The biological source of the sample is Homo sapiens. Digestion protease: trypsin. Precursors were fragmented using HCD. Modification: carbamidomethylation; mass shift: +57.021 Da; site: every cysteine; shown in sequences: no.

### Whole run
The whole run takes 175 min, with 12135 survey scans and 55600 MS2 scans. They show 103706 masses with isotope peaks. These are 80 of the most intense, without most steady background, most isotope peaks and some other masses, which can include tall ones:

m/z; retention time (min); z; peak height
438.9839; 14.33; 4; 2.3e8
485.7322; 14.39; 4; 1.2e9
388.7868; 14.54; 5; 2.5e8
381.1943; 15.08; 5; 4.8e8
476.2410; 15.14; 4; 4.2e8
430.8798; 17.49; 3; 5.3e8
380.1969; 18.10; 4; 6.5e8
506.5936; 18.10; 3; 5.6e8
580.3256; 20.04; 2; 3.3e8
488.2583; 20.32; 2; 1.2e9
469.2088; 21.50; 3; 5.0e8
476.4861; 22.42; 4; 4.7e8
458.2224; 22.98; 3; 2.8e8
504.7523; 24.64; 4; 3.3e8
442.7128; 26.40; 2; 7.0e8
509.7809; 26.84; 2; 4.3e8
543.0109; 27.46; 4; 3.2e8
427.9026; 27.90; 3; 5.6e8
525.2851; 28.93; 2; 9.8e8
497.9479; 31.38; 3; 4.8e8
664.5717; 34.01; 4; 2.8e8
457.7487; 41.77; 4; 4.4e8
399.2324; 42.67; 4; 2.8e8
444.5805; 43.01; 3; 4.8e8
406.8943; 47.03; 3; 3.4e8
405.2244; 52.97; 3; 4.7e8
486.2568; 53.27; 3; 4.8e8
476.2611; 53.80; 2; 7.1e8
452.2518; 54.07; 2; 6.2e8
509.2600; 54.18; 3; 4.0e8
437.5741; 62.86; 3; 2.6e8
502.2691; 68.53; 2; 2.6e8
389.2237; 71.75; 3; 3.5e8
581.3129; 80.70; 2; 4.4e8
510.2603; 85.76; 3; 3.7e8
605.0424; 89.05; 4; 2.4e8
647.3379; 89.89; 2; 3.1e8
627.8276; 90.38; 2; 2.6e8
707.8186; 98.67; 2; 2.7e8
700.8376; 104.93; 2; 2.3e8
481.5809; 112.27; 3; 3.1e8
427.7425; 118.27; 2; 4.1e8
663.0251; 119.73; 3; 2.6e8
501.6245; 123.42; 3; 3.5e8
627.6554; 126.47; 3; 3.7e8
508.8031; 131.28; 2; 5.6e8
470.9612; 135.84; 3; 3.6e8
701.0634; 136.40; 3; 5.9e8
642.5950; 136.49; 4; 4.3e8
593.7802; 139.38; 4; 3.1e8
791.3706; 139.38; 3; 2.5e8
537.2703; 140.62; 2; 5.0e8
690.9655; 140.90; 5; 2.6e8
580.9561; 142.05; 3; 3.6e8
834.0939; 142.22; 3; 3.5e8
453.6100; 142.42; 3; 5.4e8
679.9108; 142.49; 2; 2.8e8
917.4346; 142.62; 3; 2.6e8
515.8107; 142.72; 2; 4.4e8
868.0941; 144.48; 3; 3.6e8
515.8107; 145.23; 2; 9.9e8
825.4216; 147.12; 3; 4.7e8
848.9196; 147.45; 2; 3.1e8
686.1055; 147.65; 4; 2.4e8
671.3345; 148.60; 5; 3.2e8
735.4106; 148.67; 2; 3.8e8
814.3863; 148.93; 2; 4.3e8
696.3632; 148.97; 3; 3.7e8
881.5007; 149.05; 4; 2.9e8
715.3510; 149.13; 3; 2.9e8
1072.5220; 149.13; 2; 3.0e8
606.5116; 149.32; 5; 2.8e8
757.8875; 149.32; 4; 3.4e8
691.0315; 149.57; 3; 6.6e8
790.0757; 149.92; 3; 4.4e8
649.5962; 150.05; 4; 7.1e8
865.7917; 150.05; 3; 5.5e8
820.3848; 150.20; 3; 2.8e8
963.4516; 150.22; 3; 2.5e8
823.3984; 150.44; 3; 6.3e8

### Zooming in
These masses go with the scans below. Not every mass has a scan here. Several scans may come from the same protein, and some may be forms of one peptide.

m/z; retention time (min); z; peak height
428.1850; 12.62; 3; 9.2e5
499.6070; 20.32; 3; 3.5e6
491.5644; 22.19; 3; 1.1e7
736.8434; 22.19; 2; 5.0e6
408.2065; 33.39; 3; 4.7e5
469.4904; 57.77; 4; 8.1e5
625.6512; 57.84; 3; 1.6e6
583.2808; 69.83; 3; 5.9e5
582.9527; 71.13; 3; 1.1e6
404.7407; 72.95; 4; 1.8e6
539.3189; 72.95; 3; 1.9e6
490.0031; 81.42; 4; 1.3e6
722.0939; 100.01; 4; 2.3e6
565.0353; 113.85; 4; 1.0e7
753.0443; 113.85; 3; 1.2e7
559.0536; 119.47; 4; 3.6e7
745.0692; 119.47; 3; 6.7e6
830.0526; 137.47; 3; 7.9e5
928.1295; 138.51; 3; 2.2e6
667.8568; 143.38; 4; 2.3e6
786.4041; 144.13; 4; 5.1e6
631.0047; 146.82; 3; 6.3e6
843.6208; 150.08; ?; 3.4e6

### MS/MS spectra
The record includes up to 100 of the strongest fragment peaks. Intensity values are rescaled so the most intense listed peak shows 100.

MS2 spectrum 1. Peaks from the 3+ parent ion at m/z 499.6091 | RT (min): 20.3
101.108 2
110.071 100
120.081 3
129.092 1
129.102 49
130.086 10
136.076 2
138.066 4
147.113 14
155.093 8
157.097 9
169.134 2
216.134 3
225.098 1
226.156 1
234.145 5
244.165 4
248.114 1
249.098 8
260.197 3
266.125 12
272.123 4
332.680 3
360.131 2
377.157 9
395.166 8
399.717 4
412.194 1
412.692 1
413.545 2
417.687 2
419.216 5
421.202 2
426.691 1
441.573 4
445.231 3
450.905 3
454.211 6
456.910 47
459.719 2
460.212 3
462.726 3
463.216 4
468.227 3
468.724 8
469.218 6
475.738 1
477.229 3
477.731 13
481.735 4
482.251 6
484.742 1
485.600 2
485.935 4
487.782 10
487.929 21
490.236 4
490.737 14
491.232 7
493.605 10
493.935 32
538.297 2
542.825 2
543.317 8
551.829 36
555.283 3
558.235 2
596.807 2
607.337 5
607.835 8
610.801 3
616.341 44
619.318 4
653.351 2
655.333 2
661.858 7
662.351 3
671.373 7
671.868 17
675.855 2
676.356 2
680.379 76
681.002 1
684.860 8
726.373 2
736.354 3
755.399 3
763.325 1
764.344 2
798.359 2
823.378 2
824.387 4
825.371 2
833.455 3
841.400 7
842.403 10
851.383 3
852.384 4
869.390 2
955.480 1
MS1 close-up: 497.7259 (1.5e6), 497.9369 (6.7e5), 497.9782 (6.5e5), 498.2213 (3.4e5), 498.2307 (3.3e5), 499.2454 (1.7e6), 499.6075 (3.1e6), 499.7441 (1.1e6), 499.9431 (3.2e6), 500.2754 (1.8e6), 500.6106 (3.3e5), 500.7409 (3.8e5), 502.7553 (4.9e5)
Explained peaks: y1 +K at 147.113; y2 +L at 260.197; y9^2 at 551.829; y11^2 +QE at 680.379; b2 +HQ at 266.125; b3 +E at 395.166; b5^2 +IR at 332.680; b9^2 at 555.283; b10^2 +Q at 619.318; b11^2 +L at 675.855; y1-H2O at 129.102; y1-NH3 at 130.086; y9-H2O^2 at 542.825; y9-NH3^2 at 543.317; y10-NH3^2 at 607.835; y11-H2O^2 at 671.373; y11-NH3^2 at 671.868; b2-H2O at 248.114; b2-NH3 at 249.098; b3-H2O at 377.157; b4-H2O at 490.236; b10-NH3^2 at 610.801; precursor-H2O^3 at 493.605; precursor-NH3^3 at 493.935; imm(K) at 101.108; imm(H) at 110.071; b11^2 isotope at 676.356
Top candidate: HQEIRAMRSQLK - 99%
Protein: Spectrin alpha chain, non-erythrocytic 1 (SPTAN1, Q13813)

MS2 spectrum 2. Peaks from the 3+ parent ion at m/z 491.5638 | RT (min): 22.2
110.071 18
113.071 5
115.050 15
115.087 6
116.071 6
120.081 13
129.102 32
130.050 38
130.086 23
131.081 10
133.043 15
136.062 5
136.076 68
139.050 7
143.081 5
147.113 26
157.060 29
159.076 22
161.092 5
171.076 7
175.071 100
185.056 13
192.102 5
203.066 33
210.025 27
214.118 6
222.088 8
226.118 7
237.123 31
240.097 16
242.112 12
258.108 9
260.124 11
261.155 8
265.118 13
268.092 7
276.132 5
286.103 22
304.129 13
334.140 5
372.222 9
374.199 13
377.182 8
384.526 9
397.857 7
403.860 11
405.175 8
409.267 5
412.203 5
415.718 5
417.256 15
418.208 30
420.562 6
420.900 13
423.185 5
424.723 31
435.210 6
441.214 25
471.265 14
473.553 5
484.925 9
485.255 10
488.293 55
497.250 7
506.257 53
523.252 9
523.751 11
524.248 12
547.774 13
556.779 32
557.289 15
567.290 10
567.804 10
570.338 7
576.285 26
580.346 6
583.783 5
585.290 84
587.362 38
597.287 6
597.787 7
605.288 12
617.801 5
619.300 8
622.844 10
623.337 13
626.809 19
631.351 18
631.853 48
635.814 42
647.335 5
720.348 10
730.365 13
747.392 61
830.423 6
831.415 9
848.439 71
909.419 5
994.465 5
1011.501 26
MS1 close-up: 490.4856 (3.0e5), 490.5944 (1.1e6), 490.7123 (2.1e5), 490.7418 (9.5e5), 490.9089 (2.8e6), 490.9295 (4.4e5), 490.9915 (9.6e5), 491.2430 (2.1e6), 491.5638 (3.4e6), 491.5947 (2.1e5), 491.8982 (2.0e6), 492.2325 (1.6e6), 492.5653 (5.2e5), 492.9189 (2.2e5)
Explained peaks: y1 +K at 147.113; y2 +N at 261.155; y2^2 at 131.081; y3 +R at 417.256; y4 +A at 488.293; y5 +V at 587.362; y6 +C at 747.392; y6^2 at 374.199; y7 +T at 848.439; y7^2 at 424.723; y8 +Y at 1011.501; y8^2 at 506.257; y9^2 +T at 556.779; y10^2 +G at 585.290; y11^2 +T at 635.814; b2 +DS at 203.066; y1-H2O at 129.102; y1-NH3 at 130.086; y4-NH3 at 471.265; y5-NH3 at 570.338; y6-NH3 at 730.365; y7-H2O at 830.423; y7-NH3 at 831.415; y7-H2O^2 at 415.718; y8-H2O^2 at 497.250; y9-H2O^2 at 547.774; y10-H2O^2 at 576.285; y11-H2O^2 at 626.809; b2-H2O at 185.056; b3-H2O at 286.103; a2 at 175.071; TG internal at 159.076; TY-CO internal at 237.123; TGT-H2O internal at 242.112; TGT internal at 260.124; TY internal at 265.118; TGTY internal at 423.185; imm(C(cam)) at 133.043; imm(Y) at 136.076
Top candidate: DSTGTYTCVARNK - 99%
Protein: Neuronal cell adhesion molecule (NRCAM, Q92823)

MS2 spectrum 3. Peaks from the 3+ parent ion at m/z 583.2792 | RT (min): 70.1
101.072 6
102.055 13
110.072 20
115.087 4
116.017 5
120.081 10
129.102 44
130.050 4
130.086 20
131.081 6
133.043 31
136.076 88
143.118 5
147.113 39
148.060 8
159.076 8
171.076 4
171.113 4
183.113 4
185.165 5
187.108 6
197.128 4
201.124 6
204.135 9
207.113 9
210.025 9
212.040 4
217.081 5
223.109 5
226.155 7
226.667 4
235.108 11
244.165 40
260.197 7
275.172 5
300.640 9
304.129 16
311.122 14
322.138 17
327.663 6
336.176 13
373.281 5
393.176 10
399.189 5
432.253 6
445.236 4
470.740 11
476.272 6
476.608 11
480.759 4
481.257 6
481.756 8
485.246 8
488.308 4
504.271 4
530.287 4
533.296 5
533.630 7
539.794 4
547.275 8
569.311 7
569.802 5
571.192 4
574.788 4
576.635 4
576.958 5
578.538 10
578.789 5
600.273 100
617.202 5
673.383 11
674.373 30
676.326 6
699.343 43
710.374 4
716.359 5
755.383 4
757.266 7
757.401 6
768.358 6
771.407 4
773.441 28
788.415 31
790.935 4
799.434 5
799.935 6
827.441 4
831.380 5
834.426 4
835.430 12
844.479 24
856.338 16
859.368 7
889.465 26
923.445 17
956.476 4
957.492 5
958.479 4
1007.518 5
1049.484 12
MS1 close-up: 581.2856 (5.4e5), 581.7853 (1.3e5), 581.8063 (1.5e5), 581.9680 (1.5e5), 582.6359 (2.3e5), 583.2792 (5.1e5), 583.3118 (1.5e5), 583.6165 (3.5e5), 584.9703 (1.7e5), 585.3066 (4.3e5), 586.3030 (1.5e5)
Explained peaks: y1 +K at 147.113; y2 +I at 260.197; y3 +L at 373.281; y4 +D at 488.308; y6 +GQ at 673.383; y7 +N(deam) at 788.415; y8 +T at 889.465; y8^2 at 445.236; y9 +C at 1049.484; y10^2 +V at 574.788; b4 at 485.246; b5 +D at 600.273; b5^2 at 300.640; b6 +V at 699.343; b7 +C at 859.368; y1-H2O at 129.102; y1-NH3 at 130.086; a7 at 831.380; imm(Q) at 101.072; imm(C(cam)) at 133.043
Top candidate: DRVNDVCTN(deam)GQDLIK - 85%; alternatively DRVNDVCTNGQ(deam)DLIK - 15%
Too few site-determining ions to place the modification firmly.
Protein: Spectrin alpha chain, non-erythrocytic 1 (SPTAN1, Q13813)

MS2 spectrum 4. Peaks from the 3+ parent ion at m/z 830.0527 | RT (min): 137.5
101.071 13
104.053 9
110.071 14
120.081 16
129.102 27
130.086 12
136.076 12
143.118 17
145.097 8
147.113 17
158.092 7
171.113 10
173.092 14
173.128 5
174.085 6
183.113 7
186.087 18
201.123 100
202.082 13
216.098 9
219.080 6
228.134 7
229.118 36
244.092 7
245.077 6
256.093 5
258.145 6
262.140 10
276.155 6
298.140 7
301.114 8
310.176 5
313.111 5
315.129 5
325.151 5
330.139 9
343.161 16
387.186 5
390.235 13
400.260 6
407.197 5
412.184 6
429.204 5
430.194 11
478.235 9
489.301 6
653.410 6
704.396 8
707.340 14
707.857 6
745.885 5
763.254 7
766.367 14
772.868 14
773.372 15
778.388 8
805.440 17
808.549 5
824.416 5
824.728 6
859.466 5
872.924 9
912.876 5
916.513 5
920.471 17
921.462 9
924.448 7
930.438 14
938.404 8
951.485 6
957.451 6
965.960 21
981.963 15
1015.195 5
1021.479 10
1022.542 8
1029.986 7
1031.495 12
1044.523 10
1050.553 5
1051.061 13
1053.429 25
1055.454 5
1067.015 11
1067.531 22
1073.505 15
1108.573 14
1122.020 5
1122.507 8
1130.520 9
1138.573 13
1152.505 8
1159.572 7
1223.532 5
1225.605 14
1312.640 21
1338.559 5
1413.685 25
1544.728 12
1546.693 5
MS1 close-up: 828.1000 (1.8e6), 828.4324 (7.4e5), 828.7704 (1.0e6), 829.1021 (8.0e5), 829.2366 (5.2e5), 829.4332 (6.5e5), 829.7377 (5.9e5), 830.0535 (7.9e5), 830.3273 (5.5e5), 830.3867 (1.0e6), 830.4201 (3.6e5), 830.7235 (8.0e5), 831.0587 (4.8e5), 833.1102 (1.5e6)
Explained peaks: y1 +K at 147.113; y2 +D at 262.140; y3 +K at 390.235; y4 +V at 489.301; y6 +SQ at 704.396; y7 +T at 805.440; y8 +D at 920.471; y9 +F at 1067.531; y10 +A at 1138.573; y11 +S at 1225.605; y12 +S at 1312.640; y13 +T at 1413.685; y13^2 at 707.340; y14 +M at 1544.728; y14^2 at 772.868; y16^2 +SL at 872.924; y17^2 +D at 930.438; y18^2 +A at 965.960; y19^2 +Q at 1029.986; y20^2 +S at 1073.505; y21^2 +N at 1130.520; b2 +DL at 229.118; b3 +N at 343.161; b4 +S at 430.194; y1-H2O at 129.102; y1-NH3 at 130.086; y18-NH3^2 at 957.451; y19-NH3^2 at 1021.479; y21-NH3^2 at 1122.020; b3-H2O at 325.151; b4-H2O at 412.184; a2 at 201.123; NS-CO internal at 174.085; NS internal at 202.082; SQ internal at 216.098; LN internal at 228.134; QAD internal at 315.129; NSQ internal at 330.139; ADSL internal at 387.186; imm(Q) at 101.071; imm(M) at 104.053; imm(F) at 120.081; y14^2 isotope at 773.372
Top candidate: DLNSQADSLMTSSAFDTSQVKDK - 99%
Protein: Spectrin alpha chain, non-erythrocytic 1 (SPTAN1, Q13813)
Probably mixed in: NADMSEDMQQDAVDCATQAMEK, charge 3, m/z 830.00; its peaks: b2 at 186.087; y2 at 276.155; b3 at 301.114; y3 at 407.197; y4 at 478.235; b7 at 763.254; y8 at 938.404; y9 at 1053.429; y10 at 1152.505; y11 at 1223.532; y12 at 1338.559

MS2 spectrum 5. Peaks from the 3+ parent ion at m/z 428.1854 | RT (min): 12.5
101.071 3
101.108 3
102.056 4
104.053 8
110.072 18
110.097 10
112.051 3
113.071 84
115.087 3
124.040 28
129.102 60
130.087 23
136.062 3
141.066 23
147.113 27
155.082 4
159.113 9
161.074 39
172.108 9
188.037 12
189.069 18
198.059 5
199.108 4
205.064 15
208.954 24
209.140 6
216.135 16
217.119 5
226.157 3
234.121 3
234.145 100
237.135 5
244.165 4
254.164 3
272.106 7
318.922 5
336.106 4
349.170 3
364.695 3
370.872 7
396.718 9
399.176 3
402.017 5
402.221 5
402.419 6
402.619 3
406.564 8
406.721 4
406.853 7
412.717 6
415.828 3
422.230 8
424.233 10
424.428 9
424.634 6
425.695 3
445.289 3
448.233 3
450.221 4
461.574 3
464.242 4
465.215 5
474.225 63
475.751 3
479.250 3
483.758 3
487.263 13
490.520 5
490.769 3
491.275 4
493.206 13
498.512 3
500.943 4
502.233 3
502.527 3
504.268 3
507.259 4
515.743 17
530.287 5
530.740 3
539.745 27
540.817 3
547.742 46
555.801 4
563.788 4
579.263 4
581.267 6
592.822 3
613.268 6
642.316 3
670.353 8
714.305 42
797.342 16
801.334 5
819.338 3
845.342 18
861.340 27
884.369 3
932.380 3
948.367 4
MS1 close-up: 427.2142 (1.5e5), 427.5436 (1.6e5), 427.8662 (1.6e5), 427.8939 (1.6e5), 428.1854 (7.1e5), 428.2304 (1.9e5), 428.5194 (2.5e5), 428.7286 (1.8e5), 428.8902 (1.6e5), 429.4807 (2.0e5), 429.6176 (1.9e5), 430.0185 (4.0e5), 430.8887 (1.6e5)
Explained peaks: y1 +K at 147.113; y2 +S at 234.145; y3 +D at 349.170; y4 +T at 450.221; y5 +E at 579.263; y7^2 +RD at 425.695; y8^2 +P at 474.225; y9^2 +M at 539.745; y10^2 +M(ox) at 613.268; b2 +GM(ox) at 205.064; b3 +M at 336.106; y1-H2O at 129.102; y1-NH3 at 130.087; y2-H2O at 216.135; y2-NH3 at 217.119; y8-H2O^2 at 465.215; y9-H2O^2 at 530.740; y10-CH4SO^2 at 581.267; b2-CH4SO at 141.066; b3-CH4SO at 272.106; precursor-CH4SO^3 at 406.853; PRDETD internal at 714.305; imm(K) at 101.108; imm(E) at 102.056; imm(M) at 104.053
Top candidate: GM(ox)MPRDETDSK - 65%; alternatively GMM(ox)PRDETDSK - 30%
Too few site-determining ions to place the modification firmly.
Protein: Spectrin alpha chain, non-erythrocytic 1 (SPTAN1, Q13813)

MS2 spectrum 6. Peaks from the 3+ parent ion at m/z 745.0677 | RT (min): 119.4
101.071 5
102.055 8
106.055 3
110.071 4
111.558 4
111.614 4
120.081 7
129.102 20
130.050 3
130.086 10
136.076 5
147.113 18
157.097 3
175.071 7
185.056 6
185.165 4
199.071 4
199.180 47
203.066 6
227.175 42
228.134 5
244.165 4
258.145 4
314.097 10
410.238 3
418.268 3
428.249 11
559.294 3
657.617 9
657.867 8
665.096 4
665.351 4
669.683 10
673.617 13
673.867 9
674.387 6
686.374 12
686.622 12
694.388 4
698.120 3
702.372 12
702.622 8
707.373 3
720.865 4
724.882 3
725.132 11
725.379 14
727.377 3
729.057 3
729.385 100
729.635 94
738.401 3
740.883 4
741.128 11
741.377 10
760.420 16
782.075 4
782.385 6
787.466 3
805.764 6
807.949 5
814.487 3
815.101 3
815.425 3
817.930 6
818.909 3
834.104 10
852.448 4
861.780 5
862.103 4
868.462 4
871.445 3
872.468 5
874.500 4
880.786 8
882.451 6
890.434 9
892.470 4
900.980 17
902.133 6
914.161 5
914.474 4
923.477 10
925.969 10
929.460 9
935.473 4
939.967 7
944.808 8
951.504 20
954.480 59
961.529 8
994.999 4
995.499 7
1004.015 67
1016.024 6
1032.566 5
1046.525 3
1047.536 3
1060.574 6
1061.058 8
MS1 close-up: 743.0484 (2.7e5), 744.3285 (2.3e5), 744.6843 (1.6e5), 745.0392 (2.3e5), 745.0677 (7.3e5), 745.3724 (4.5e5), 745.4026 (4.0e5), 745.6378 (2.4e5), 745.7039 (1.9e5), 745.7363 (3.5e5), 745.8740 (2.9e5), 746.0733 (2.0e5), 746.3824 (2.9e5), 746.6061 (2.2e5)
Explained peaks: y1 +K at 147.113; y7 at 814.487; y13^2 at 760.420; y14^2 +D at 817.930; y15^2 +E at 882.451; y16^2 +S at 925.969; y17^2 +G at 954.480; y18^2 +V at 1004.015; y18^3 at 669.683; y19^3 +L at 707.373; b2 +LL at 227.175; y1-H2O at 129.102; y1-NH3 at 130.086; y18-NH3^2 at 995.499; a2 at 199.180; TGV internal at 258.145; imm(Q) at 101.071; imm(E) at 102.055; imm(Y) at 136.076
Top candidate: LLVGSEDYGRDLTGVQNLRK - 99%
Protein: Spectrin alpha chain, non-erythrocytic 1 (SPTAN1, Q13813)
Probably mixed in: DSETGENIRQAASSLQQASLK, charge 3, m/z 745.04; its peaks: b2 at 203.066; y4 at 418.268; y6 at 674.387; y7 at 787.466; y8 at 874.500; y9 at 961.529; y10 at 1032.566

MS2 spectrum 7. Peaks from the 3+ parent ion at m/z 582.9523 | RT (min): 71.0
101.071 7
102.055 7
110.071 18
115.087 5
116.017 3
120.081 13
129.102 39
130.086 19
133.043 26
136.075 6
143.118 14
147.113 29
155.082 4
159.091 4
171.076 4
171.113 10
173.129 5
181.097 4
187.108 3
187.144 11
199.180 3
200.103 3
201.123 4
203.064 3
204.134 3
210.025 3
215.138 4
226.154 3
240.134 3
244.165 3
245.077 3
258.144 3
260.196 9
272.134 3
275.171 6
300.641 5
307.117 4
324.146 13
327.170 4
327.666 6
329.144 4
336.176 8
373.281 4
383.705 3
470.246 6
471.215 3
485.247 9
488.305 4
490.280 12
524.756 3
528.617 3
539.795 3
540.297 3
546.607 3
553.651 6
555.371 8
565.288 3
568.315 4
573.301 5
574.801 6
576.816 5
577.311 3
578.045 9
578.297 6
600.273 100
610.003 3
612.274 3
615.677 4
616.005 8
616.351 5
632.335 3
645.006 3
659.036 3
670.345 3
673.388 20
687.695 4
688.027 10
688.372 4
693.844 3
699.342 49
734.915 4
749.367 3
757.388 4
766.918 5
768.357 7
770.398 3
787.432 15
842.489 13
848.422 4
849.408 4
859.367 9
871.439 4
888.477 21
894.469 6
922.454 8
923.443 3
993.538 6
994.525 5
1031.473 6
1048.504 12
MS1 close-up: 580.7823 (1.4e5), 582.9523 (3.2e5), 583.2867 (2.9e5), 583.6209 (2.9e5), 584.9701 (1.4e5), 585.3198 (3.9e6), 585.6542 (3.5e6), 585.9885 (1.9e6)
Compared with scan 3, the neutral mass is about 0.98 Da lighter. Recurring here: that scan's b5^2, b6, b7, y1, y2, y3, y4 and y6. Shifted by that mass: that scan's y7 to 787.432, y8 to 888.477, y9 to 1048.504.
Explained peaks: y1 +K at 147.113; y2 +I at 260.196; y3 +L at 373.281; y3^2 at 187.144; y4 +D at 488.305; y6 +GQ at 673.388; y7 +N at 787.432; y8 +T at 888.477; y9 +C at 1048.504; y9^2 at 524.756; b2 +DR at 272.134; b4 +VN at 485.247; b5 +D at 600.273; b5^2 at 300.641; b6 +V at 699.342; b7 +C at 859.367; y1-H2O at 129.102; y1-NH3 at 130.086; y7-NH3 at 770.398; y9-NH3 at 1031.473; y10-H2O^2 at 565.288; VND internal at 329.144; imm(Q) at 101.071; imm(C(cam)) at 133.043
Top candidate: DRVNDVCTNGQDLIK - 99%
Protein: Spectrin alpha chain, non-erythrocytic 1 (SPTAN1, Q13813)

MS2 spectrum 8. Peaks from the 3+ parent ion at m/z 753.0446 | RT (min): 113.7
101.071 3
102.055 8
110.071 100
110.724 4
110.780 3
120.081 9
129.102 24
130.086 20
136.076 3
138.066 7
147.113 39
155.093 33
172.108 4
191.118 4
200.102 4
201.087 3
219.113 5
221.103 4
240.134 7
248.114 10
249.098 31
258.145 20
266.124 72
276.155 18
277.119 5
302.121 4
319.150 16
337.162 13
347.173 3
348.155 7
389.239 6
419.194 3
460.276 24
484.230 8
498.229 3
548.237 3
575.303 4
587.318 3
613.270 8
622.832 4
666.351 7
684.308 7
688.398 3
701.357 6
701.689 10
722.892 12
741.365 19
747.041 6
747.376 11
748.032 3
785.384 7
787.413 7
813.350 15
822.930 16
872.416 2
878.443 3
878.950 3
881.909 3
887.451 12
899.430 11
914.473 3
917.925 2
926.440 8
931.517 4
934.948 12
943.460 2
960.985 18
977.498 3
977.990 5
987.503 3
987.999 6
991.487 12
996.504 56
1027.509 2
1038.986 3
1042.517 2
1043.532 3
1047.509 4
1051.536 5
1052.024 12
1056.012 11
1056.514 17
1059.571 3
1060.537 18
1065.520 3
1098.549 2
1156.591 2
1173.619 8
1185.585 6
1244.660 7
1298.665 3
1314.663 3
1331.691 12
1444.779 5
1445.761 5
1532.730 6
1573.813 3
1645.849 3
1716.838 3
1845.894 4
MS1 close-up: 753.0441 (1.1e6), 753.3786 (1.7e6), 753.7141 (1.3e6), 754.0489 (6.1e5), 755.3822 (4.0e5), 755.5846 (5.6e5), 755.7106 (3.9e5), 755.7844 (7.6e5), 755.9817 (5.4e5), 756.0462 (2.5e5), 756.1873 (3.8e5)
Explained peaks: y1 +K at 147.113; y2 +E at 276.155; y3 +L at 389.239; y4 +A at 460.276; y5 +D at 575.303; y8 +SRI at 931.517; y9 +Q at 1059.571; y10 +N at 1173.619; y10^2 at 587.318; y11 +A at 1244.660; y11^2 at 622.832; y12 +S at 1331.691; y12^2 at 666.351; y13 +L at 1444.779; y13^2 at 722.892; y14 +E at 1573.813; y14^2 at 787.413; y15^2 +A at 822.930; y16^2 +E at 887.451; y17^2 +F at 960.985; y18^2 +A at 996.504; y19^2 +Q at 1060.537; b2 +HQ at 266.124; b3 +A at 337.162; b4 +F at 484.230; b5 +E at 613.270; b6 +A at 684.308; b7 +E at 813.350; b8 +L at 926.440; b16^2 at 899.430; b17^2 +A at 934.948; b18^2 +L at 991.487; b19^2 +E at 1056.012; y1-H2O at 129.102; y1-NH3 at 130.086; y2-H2O at 258.145; y10-NH3 at 1156.591; y12-NH3 at 1314.663; y16-H2O^2 at 878.443; y18-H2O^2 at 987.503; y18-NH3^2 at 987.999; y19-H2O^2 at 1051.536; y19-NH3^2 at 1052.024; b2-H2O at 248.114; b2-NH3 at 249.098; b3-H2O at 319.150; b9-H2O^2 at 498.229; precursor-H2O^3 at 747.041; precursor-NH3^3 at 747.376; QA-CO internal at 172.108; AF-CO internal at 191.118; QA internal at 200.102; EA internal at 201.087; AF internal at 219.113; FE internal at 277.119; QAF internal at 347.173; AFE internal at 348.155; AFEA internal at 419.194; imm(Q) at 101.071; imm(E) at 102.055; imm(H) at 110.071; imm(F) at 120.081; y16-H2O^2 isotope at 878.950; b19^2 isotope at 1056.514
Top candidate: HQAFEAELSANQSRIDALEK - 99%
Protein: Spectrin alpha chain, non-erythrocytic 1 (SPTAN1, Q13813)

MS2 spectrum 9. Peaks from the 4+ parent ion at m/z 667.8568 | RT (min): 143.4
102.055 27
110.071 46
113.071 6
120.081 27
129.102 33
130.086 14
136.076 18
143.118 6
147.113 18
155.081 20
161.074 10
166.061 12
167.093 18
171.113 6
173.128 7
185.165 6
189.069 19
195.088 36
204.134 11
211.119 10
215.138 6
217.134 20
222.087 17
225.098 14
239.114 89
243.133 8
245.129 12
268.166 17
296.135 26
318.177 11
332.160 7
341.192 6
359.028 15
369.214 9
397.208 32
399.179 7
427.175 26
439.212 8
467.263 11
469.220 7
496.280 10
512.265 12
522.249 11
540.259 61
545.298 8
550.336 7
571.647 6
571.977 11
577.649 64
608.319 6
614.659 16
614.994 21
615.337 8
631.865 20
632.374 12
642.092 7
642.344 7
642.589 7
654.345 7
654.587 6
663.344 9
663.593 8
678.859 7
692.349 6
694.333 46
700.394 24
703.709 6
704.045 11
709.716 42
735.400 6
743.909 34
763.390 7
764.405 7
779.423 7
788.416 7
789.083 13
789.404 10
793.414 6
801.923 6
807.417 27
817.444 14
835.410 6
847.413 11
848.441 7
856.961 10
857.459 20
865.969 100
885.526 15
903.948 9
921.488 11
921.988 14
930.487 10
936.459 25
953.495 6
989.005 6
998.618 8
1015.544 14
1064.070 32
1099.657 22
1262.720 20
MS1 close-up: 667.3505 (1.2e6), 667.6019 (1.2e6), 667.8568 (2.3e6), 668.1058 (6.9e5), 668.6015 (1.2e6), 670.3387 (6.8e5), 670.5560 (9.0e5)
Explained peaks: y1 +K at 147.113; y2 +G at 204.134; y3 +N at 318.177; y8 at 885.526; y9 +L at 998.618; y10 +T at 1099.657; y10^2 at 550.336; y11 +Y at 1262.720; y11^2 at 631.865; y12^2 +H at 700.394; y12^3 at 467.263; y13^2 +S at 743.909; y13^3 at 496.280; y14^2 +F at 817.444; y14^3 at 545.298; y15^2 +P at 865.969; y15^3 at 577.649; y16^2 +E at 930.487; y18^2 +GL at 1015.544; y19^2 +P at 1064.070; y19^3 at 709.716; y23^4 at 642.092; b2 +TH at 239.114; b3 +G at 296.135; b4 +M at 427.175; b5 +L at 540.259; b7 +PG at 694.333; b8 +L at 807.417; b9 +E at 936.459; y1-H2O at 129.102; y1-NH3 at 130.086; y13-NH3^2 at 735.400; y15-H2O^2 at 856.961; y15-NH3^2 at 857.459; y16-H2O^2 at 921.488; b5-H2O at 522.249; b8-H2O at 789.404; a2 at 211.119; a4 at 399.179; a5 at 512.265; a8 at 779.423; GL-CO internal at 143.118; PG internal at 155.081; GM-CO internal at 161.074; HG-CO internal at 167.093; GL internal at 171.113; GM internal at 189.069; HG internal at 195.088; TL internal at 215.138; PF-CO internal at 217.134; SH internal at 225.098; LE internal at 243.133; PF internal at 245.129; LPG internal at 268.166; PFS internal at 332.160; PGLE internal at 397.208; HGML internal at 439.212; PFSH internal at 469.220; imm(E) at 102.055; imm(H) at 110.071; imm(F) at 120.081; imm(Y) at 136.076; y23^4 isotope at 642.344; y23^4 2nd isotope at 642.589; y16-H2O^2 isotope at 921.988
Top candidate: THGMLPGLEPFSHYTLNVRVVNGK as its M+2 isotope - 99%
Protein: Neuronal cell adhesion molecule (NRCAM, Q92823)

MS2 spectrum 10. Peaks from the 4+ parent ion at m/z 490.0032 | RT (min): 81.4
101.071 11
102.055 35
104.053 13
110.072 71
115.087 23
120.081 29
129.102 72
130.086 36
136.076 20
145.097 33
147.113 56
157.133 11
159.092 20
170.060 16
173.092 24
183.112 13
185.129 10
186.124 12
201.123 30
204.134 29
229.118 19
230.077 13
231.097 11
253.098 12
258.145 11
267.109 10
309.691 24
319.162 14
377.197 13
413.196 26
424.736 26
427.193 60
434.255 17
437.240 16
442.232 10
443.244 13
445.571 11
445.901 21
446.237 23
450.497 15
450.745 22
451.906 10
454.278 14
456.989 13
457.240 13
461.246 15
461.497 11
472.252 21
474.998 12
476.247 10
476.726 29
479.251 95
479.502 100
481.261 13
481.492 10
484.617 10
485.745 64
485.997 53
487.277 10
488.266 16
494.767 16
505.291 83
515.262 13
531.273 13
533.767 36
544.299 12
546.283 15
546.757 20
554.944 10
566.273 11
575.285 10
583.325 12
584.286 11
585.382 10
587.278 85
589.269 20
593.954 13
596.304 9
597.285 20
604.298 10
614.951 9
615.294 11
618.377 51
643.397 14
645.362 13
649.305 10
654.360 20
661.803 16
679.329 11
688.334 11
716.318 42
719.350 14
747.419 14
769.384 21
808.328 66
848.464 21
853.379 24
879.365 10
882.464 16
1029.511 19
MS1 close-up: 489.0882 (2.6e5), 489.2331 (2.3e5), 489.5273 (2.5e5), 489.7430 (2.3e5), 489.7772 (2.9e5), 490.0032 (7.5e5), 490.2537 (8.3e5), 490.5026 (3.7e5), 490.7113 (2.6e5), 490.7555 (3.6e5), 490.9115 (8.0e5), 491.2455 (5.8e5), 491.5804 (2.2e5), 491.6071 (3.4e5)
Explained peaks: y1 +K at 147.113; y4 +TKE at 505.291; y5 +L at 618.377; y5^2 at 309.691; y6 +E at 747.419; b15^3 at 604.298; y1-H2O at 129.102; y1-NH3 at 130.086; y2-H2O at 258.145; y4-H2O at 487.277; y4-NH3 at 488.266; b10-NH3^2 at 597.285; b11-NH3^2 at 661.803; precursor-NH3^4 at 485.745; imm(E) at 102.055; imm(F) at 120.081; precursor-NH3^4 isotope at 485.997
Top candidate: TLAETERFFDELTKEK - 75%
Protein: M-phase phosphoprotein 9 (MPHOSPH9, Q99550), if the peptide is right

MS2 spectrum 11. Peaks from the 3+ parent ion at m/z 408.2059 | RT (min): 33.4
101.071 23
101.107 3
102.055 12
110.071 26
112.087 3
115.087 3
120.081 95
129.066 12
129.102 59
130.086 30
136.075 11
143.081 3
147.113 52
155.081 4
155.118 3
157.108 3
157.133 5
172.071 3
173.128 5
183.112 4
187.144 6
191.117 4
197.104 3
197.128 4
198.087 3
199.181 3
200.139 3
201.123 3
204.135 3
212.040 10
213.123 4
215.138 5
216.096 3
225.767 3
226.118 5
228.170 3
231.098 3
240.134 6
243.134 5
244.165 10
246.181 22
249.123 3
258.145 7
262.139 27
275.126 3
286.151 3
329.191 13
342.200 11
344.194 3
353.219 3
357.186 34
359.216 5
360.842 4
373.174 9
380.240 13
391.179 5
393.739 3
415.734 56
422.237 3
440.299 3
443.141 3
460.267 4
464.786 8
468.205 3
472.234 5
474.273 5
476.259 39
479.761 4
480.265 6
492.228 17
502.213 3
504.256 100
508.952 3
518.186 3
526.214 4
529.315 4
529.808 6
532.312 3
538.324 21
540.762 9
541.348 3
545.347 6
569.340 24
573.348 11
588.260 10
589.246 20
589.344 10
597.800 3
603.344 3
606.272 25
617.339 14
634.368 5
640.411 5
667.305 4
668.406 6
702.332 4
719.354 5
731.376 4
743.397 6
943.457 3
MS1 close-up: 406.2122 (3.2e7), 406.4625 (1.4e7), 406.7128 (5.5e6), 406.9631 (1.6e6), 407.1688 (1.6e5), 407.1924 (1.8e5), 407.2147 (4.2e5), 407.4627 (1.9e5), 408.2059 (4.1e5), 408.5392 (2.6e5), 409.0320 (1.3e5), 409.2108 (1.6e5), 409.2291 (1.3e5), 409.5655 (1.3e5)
Explained peaks: y1 +K at 147.113; y2 +D at 262.139; y3 +E at 391.179; y4 +T at 492.228; y5 +N at 606.272; y6 +L at 719.354; b2 +RE at 286.151; b3 +A at 357.186; b4 +F at 504.256; b5 +L at 617.339; b6 +N at 731.376; y1-H2O at 129.102; y1-NH3 at 130.086; y3-H2O at 373.174; y5-H2O at 588.260; y5-NH3 at 589.246; y6-NH3 at 702.332; b8-H2O at 943.457; b8-H2O^2 at 472.234; a3 at 329.191; a4 at 476.259; a5 at 589.344; NT-H2O internal at 198.087; NT internal at 216.096; TE internal at 231.098; imm(K) at 101.107; imm(E) at 102.055; imm(R-NH3) at 112.087; imm(F) at 120.081
Top candidate: REAFLNTEDK - 99%
Protein: Spectrin alpha chain, non-erythrocytic 1 (SPTAN1, Q13813)

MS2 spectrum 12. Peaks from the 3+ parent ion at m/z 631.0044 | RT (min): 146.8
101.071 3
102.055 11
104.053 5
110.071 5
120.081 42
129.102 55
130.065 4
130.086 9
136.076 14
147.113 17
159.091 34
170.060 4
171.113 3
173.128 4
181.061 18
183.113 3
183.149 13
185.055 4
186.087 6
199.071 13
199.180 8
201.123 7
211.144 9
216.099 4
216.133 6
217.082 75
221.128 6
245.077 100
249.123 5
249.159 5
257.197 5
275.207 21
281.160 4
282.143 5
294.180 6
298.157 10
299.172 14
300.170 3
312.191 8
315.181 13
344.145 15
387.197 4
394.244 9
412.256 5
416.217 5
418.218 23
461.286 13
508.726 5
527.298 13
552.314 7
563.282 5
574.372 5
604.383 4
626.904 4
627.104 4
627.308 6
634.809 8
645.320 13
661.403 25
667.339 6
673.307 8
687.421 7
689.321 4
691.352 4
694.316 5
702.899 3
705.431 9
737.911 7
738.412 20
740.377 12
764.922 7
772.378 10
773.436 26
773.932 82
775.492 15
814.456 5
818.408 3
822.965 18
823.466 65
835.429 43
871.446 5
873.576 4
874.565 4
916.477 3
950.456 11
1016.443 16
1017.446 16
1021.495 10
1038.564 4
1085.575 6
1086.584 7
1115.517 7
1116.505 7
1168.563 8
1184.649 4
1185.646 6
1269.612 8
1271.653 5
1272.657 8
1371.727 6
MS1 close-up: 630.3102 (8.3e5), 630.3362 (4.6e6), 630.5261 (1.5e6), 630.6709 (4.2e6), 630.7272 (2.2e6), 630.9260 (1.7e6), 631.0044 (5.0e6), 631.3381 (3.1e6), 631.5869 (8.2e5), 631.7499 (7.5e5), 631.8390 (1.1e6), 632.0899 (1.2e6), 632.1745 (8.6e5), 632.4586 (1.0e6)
Explained peaks: y1 +K at 147.113; y2 +K at 275.207; y3 +W at 461.286; y4 +L at 574.372; y5 +S at 661.403; y12^2 at 737.911; y13^2 +A at 773.436; y14^2 +V at 822.965; b2 +DE at 245.077; b3 +V at 344.145; b9 at 1016.443; b9^2 at 508.726; b10 +V at 1115.517; y1-H2O at 129.102; y1-NH3 at 130.086; y2-H2O at 257.197; y13-NH3^2 at 764.922; y14-NH3^2 at 814.456; a2 at 217.082; imm(E) at 102.055; imm(M) at 104.053; imm(W) at 159.091; y12^2 isotope at 738.412; y13^2 isotope at 773.932; y14^2 isotope at 823.466; b9 isotope at 1017.446
Top candidate: DEVAARMNEVISLWKK as its M+2 isotope - 99%
Protein: Spectrin alpha chain, non-erythrocytic 1 (SPTAN1, Q13813)

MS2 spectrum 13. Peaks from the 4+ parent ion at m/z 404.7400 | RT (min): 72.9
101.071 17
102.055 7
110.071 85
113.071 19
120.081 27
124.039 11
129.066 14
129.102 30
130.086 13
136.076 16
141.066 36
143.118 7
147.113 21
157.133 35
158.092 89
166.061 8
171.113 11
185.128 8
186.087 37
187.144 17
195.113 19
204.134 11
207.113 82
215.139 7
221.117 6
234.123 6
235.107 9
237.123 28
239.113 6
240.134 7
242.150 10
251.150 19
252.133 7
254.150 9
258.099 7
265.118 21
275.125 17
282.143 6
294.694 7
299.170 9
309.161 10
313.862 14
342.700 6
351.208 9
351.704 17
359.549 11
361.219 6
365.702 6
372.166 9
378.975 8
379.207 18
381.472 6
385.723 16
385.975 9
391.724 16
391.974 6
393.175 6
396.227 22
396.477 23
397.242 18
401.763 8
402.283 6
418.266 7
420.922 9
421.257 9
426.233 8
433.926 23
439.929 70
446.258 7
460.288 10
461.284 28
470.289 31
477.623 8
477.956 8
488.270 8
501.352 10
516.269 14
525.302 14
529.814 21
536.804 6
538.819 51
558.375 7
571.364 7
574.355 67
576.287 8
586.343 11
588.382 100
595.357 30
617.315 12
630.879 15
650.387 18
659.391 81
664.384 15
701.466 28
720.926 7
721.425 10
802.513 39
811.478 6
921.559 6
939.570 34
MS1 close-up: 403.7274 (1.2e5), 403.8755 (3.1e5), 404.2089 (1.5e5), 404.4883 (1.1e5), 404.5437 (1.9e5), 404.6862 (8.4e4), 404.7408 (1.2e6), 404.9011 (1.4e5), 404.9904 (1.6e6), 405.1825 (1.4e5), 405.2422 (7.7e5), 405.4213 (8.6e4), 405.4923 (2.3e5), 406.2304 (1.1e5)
Explained peaks: y1 +K at 147.113; y3 +RV at 402.283; y4 +V at 501.352; y5 +S at 588.382; y5^2 at 294.694; y6 +I at 701.466; y7 +T at 802.513; y7^2 at 401.763; y8 +H at 939.570; y8^2 at 470.289; y8^3 at 313.862; y9^2 +H at 538.819; y9^3 at 359.549; y10^2 +I at 595.357; y10^3 at 397.242; y11^2 +A at 630.879; y11^3 at 420.922; y12^2 +G at 659.391; y12^3 at 439.929; y13^3 +L at 477.623; b2 +NA at 186.087; b3 +L at 299.170; y1-H2O at 129.102; y1-NH3 at 130.086; y8-H2O at 921.559; y8-H2O^2 at 461.284; y9-H2O^2 at 529.814; y12-H2O^2 at 650.387; b3-NH3 at 282.143; a2 at 158.092; GA-CO internal at 101.071; GA internal at 129.066; LG-CO internal at 143.118; AL-CO internal at 157.133; LG internal at 171.113; AL internal at 185.128; TI-CO internal at 187.144; TI internal at 215.139; HT internal at 239.113; ALG internal at 242.150; IH internal at 251.150; HH internal at 275.125; GAIH internal at 379.207; imm(H) at 110.071; y11^3 isotope at 421.257; y13^3 isotope at 477.956
Top candidate: NALGAIHHTISVRVK - 99%
Protein: Neuronal cell adhesion molecule (NRCAM, Q92823)

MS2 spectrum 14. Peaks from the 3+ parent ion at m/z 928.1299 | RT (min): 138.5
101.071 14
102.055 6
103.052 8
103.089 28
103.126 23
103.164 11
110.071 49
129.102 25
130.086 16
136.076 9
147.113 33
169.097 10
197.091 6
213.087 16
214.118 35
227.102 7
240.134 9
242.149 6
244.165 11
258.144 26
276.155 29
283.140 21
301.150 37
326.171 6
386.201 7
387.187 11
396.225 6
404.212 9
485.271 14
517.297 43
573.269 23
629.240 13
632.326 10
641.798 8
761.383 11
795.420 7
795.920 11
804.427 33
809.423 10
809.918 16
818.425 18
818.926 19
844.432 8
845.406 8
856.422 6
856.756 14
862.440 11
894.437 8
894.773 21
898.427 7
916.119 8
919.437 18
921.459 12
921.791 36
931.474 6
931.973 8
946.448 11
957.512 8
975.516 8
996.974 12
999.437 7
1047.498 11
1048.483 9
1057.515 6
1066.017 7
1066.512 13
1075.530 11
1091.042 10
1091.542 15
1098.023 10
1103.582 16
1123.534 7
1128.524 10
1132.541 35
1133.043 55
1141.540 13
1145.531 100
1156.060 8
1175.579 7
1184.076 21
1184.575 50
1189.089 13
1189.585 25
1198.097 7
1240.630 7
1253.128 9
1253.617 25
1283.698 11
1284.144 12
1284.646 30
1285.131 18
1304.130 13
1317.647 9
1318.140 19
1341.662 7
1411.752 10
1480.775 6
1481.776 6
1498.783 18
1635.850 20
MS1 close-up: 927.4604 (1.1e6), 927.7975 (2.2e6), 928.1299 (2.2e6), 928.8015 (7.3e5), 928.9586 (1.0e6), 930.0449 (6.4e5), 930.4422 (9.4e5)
Explained peaks: y1 +K at 147.113; y2 +E at 276.155; y3 +Q at 404.212; y4 +L at 517.297; y5 +D at 632.326; y8 +SAE at 919.437; y9 +E at 1048.483; y10 +P at 1145.531; y10^2 at 573.269; y11^2 +H at 641.798; y19^2 at 1091.042; y21^2 +GE at 1184.076; y23^2 +SL at 1284.144; y23^3 at 856.422; y24^3 +N at 894.437; b2 +VN at 214.118; b3 +S at 301.150; b12 at 1283.698; b13 +Q at 1411.752; b14 +S at 1498.783; b15 +H at 1635.850; b15^2 at 818.425; b17^2 +PE at 931.474; b21^2 at 1132.541; b22^2 +L at 1189.089; b24^2 +QE at 1317.647; y1-H2O at 129.102; y1-NH3 at 130.086; y2-H2O at 258.144; y3-H2O at 386.201; y3-NH3 at 387.187; y16-NH3^2 at 931.973; b2-NH3 at 197.091; b3-H2O at 283.140; b4-H2O at 396.225; b14-H2O at 1480.775; b15-H2O^2 at 809.423; b15-NH3^2 at 809.918; b20-H2O^2 at 1066.017; b20-NH3^2 at 1066.512; b21-H2O^2 at 1123.534; precursor-H2O^3 at 921.459; precursor-NH3^3 at 921.791; PE internal at 227.102; IQ internal at 242.149; PESAED internal at 629.240; imm(Q) at 101.071; imm(E) at 102.055; imm(H) at 110.071; b15^2 isotope at 818.926; y23^3 isotope at 856.756; y24^3 isotope at 894.773; y19^2 isotope at 1091.542; b21^2 isotope at 1133.043; y21^2 isotope at 1184.575; b22^2 isotope at 1189.585; y23^2 isotope at 1284.646; b24^2 isotope at 1318.140; b14-H2O isotope at 1481.776
Top candidate: VNSLGETAERLIQSHPESAEDLQEK as its M+2 isotope - 99%
Protein: Spectrin alpha chain, non-erythrocytic 1 (SPTAN1, Q13813)

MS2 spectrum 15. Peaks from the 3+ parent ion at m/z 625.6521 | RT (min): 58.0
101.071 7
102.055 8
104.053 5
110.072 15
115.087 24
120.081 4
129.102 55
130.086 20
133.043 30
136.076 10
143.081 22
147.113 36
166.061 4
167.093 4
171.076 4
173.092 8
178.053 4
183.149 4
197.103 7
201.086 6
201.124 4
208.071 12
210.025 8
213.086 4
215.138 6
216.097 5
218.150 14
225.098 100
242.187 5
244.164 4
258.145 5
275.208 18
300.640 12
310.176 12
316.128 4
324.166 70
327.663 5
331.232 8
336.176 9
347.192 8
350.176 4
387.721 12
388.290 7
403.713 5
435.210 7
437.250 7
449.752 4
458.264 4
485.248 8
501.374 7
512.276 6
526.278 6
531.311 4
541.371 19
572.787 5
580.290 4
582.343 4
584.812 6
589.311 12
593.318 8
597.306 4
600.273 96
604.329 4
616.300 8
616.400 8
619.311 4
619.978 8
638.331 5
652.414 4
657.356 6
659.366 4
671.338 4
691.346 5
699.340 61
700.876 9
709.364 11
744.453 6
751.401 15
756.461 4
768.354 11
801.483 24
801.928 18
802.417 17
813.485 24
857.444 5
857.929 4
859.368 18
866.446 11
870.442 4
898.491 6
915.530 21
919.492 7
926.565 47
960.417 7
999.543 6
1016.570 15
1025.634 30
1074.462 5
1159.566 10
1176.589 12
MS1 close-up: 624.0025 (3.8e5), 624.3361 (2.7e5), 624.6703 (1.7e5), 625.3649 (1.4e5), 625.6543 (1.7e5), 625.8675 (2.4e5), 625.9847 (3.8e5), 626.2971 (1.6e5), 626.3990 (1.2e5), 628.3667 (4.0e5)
Compared with scan 7, the neutral mass is about 128.10 Da heavier. Recurring here: scan 7's b4, b5, b5^2, b6, b7 and y1. Moved by the same mass: that scan's y2 to 388.290 (y3 here), y3 to 501.374 (y4 here), y4 to 616.400 (y5 here), y6 to 801.483 (y7 here), y7 to 915.530 (y8 here).
Explained peaks: y1 +K at 147.113; y2 +K at 275.208; y3 +I at 388.290; y4 +L at 501.374; y5 +D at 616.400; y6 +Q at 744.453; y7 +G at 801.483; y8 +N at 915.530; y8^2 at 458.264; y9 +T at 1016.570; y10 +C at 1176.589; y11^2 +V at 638.331; y14^2 +VND at 802.417; b4 at 485.248; b5 +D at 600.273; b5^2 at 300.640; b6 +V at 699.340; b6^2 at 350.176; b7 +C at 859.368; b8 +T at 960.417; b9 +N at 1074.462; y1-H2O at 129.102; y1-NH3 at 130.086; y8-NH3 at 898.491; y8-NH3^2 at 449.752; y9-NH3 at 999.543; y10-NH3 at 1159.566; y10-NH3^2 at 580.290; precursor-NH3^3 at 619.978; imm(Q) at 101.071; imm(C(cam)) at 133.043
Top candidate: DRVNDVCTNGQDLIKK - 99%
Protein: Spectrin alpha chain, non-erythrocytic 1 (SPTAN1, Q13813)

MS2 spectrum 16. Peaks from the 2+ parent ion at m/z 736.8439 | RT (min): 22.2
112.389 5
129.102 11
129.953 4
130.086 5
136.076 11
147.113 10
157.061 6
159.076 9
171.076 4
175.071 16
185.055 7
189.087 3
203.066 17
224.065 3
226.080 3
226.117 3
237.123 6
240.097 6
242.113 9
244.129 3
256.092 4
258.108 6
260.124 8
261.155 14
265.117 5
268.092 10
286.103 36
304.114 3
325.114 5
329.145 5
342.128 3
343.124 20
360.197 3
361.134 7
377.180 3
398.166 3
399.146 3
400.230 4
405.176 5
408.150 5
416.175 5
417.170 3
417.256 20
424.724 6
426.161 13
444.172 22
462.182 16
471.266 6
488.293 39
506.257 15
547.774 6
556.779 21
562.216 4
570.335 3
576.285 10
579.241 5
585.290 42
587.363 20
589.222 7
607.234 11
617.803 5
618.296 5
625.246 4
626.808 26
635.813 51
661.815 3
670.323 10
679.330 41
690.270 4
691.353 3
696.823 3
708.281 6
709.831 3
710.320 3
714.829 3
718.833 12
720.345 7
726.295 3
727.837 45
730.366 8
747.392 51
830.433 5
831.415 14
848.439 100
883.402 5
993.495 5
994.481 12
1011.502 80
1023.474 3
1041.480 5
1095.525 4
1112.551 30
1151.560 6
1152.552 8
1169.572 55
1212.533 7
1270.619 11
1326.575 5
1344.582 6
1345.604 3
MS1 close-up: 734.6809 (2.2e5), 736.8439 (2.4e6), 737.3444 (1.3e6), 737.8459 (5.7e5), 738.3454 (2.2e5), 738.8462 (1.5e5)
The same neutral mass as scan 2, in a different charge state and at about the same time. The peaks in common include that scan's y6, y7, y7^2, y8, y8^2, y9^2, y10^2 and y11^2.
Explained peaks: y1 +K at 147.113; y2 +N at 261.155; y3 +R at 417.256; y4 +A at 488.293; y5 +V at 587.363; y6 +C at 747.392; y7 +T at 848.439; y7^2 at 424.724; y8 +Y at 1011.502; y8^2 at 506.257; y9 +T at 1112.551; y9^2 at 556.779; y10 +G at 1169.572; y10^2 at 585.290; y11 +T at 1270.619; y11^2 at 635.813; y12^2 +S at 679.330; b2 +DS at 203.066; b3 +T at 304.114; b4 +G at 361.134; b5 +T at 462.182; b6 +Y at 625.246; b7 +T at 726.295; b11 at 1212.533; b12 +N at 1326.575; y1-H2O at 129.102; y1-NH3 at 130.086; y2-NH3 at 244.129; y3-NH3 at 400.230; y4-NH3 at 471.266; y5-NH3 at 570.335; y6-NH3 at 730.366; y7-H2O at 830.433; y7-NH3 at 831.415; y8-H2O at 993.495; y8-NH3 at 994.481; y9-NH3 at 1095.525; y9-H2O^2 at 547.774; y10-H2O at 1151.560; y10-NH3 at 1152.552; y10-H2O^2 at 576.285; y11-H2O^2 at 626.808; y12-H2O^2 at 670.323; b2-H2O at 185.055; b3-H2O at 286.103; b4-H2O at 343.124; b5-H2O at 444.172; b6-H2O at 607.234; b7-H2O at 708.281; a2 at 175.071; precursor-H2O^2 at 727.837; TG internal at 159.076; ST-H2O internal at 171.076; ST internal at 189.087; TY-CO internal at 237.123; TGT-H2O internal at 242.113; TGT internal at 260.124; TY internal at 265.117; imm(Y) at 136.076
Top candidate: DSTGTYTCVARNK - 99%
Protein: Neuronal cell adhesion molecule (NRCAM, Q92823)

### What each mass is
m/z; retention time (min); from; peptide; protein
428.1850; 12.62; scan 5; GM(ox)MPRDETDSK (site uncertain); SPTAN1
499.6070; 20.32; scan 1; HQEIRAMRSQLK; SPTAN1
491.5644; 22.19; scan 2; DSTGTYTCVARNK; NRCAM
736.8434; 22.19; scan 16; DSTGTYTCVARNK; NRCAM
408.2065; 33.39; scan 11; REAFLNTEDK; SPTAN1
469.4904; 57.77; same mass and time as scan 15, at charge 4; DRVNDVCTNGQDLIKK; SPTAN1
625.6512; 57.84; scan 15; DRVNDVCTNGQDLIKK; SPTAN1
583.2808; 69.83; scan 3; DRVNDVCTN(deam)GQDLIK (site uncertain); SPTAN1
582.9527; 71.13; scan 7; DRVNDVCTNGQDLIK; SPTAN1
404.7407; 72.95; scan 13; NALGAIHHTISVRVK; NRCAM
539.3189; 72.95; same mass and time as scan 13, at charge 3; NALGAIHHTISVRVK; NRCAM
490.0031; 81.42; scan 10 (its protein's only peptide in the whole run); TLAETERFFDELTKEK (uncertain); MPHOSPH9, if the peptide is right (rests on one peptide)
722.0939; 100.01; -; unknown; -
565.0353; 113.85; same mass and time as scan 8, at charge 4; HQAFEAELSANQSRIDALEK; SPTAN1
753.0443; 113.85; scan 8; HQAFEAELSANQSRIDALEK; SPTAN1
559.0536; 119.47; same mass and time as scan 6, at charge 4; LLVGSEDYGRDLTGVQNLRK; SPTAN1
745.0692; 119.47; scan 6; LLVGSEDYGRDLTGVQNLRK; SPTAN1
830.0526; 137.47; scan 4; DLNSQADSLMTSSAFDTSQVKDK; SPTAN1
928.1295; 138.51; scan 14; VNSLGETAERLIQSHPESAEDLQEK as its M+2 isotope; SPTAN1
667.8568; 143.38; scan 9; THGMLPGLEPFSHYTLNVRVVNGK as its M+2 isotope; NRCAM
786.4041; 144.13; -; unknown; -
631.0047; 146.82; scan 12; DEVAARMNEVISLWKK as its M+2 isotope; SPTAN1
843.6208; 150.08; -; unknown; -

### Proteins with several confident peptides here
- Scans 1, 3, 4, 5, 6, 7, 8, 11, 12, 14 and 15: 10 peptides of Spectrin alpha chain, non-erythrocytic 1 (SPTAN1, Q13813). These scans cover residues 614-633, 647-662, 1177-1187, 1289-1313, 1464-1473, 1716-1738, 1785-1804, 1924-1939 and 2252-2263 of its 2472 residues.
- Scans 2, 9, 13 and 16: 3 peptides of Neuronal cell adhesion molecule (NRCAM, Q92823). These scans cover residues 344-358, 518-530 and 911-934 of its 1304 residues.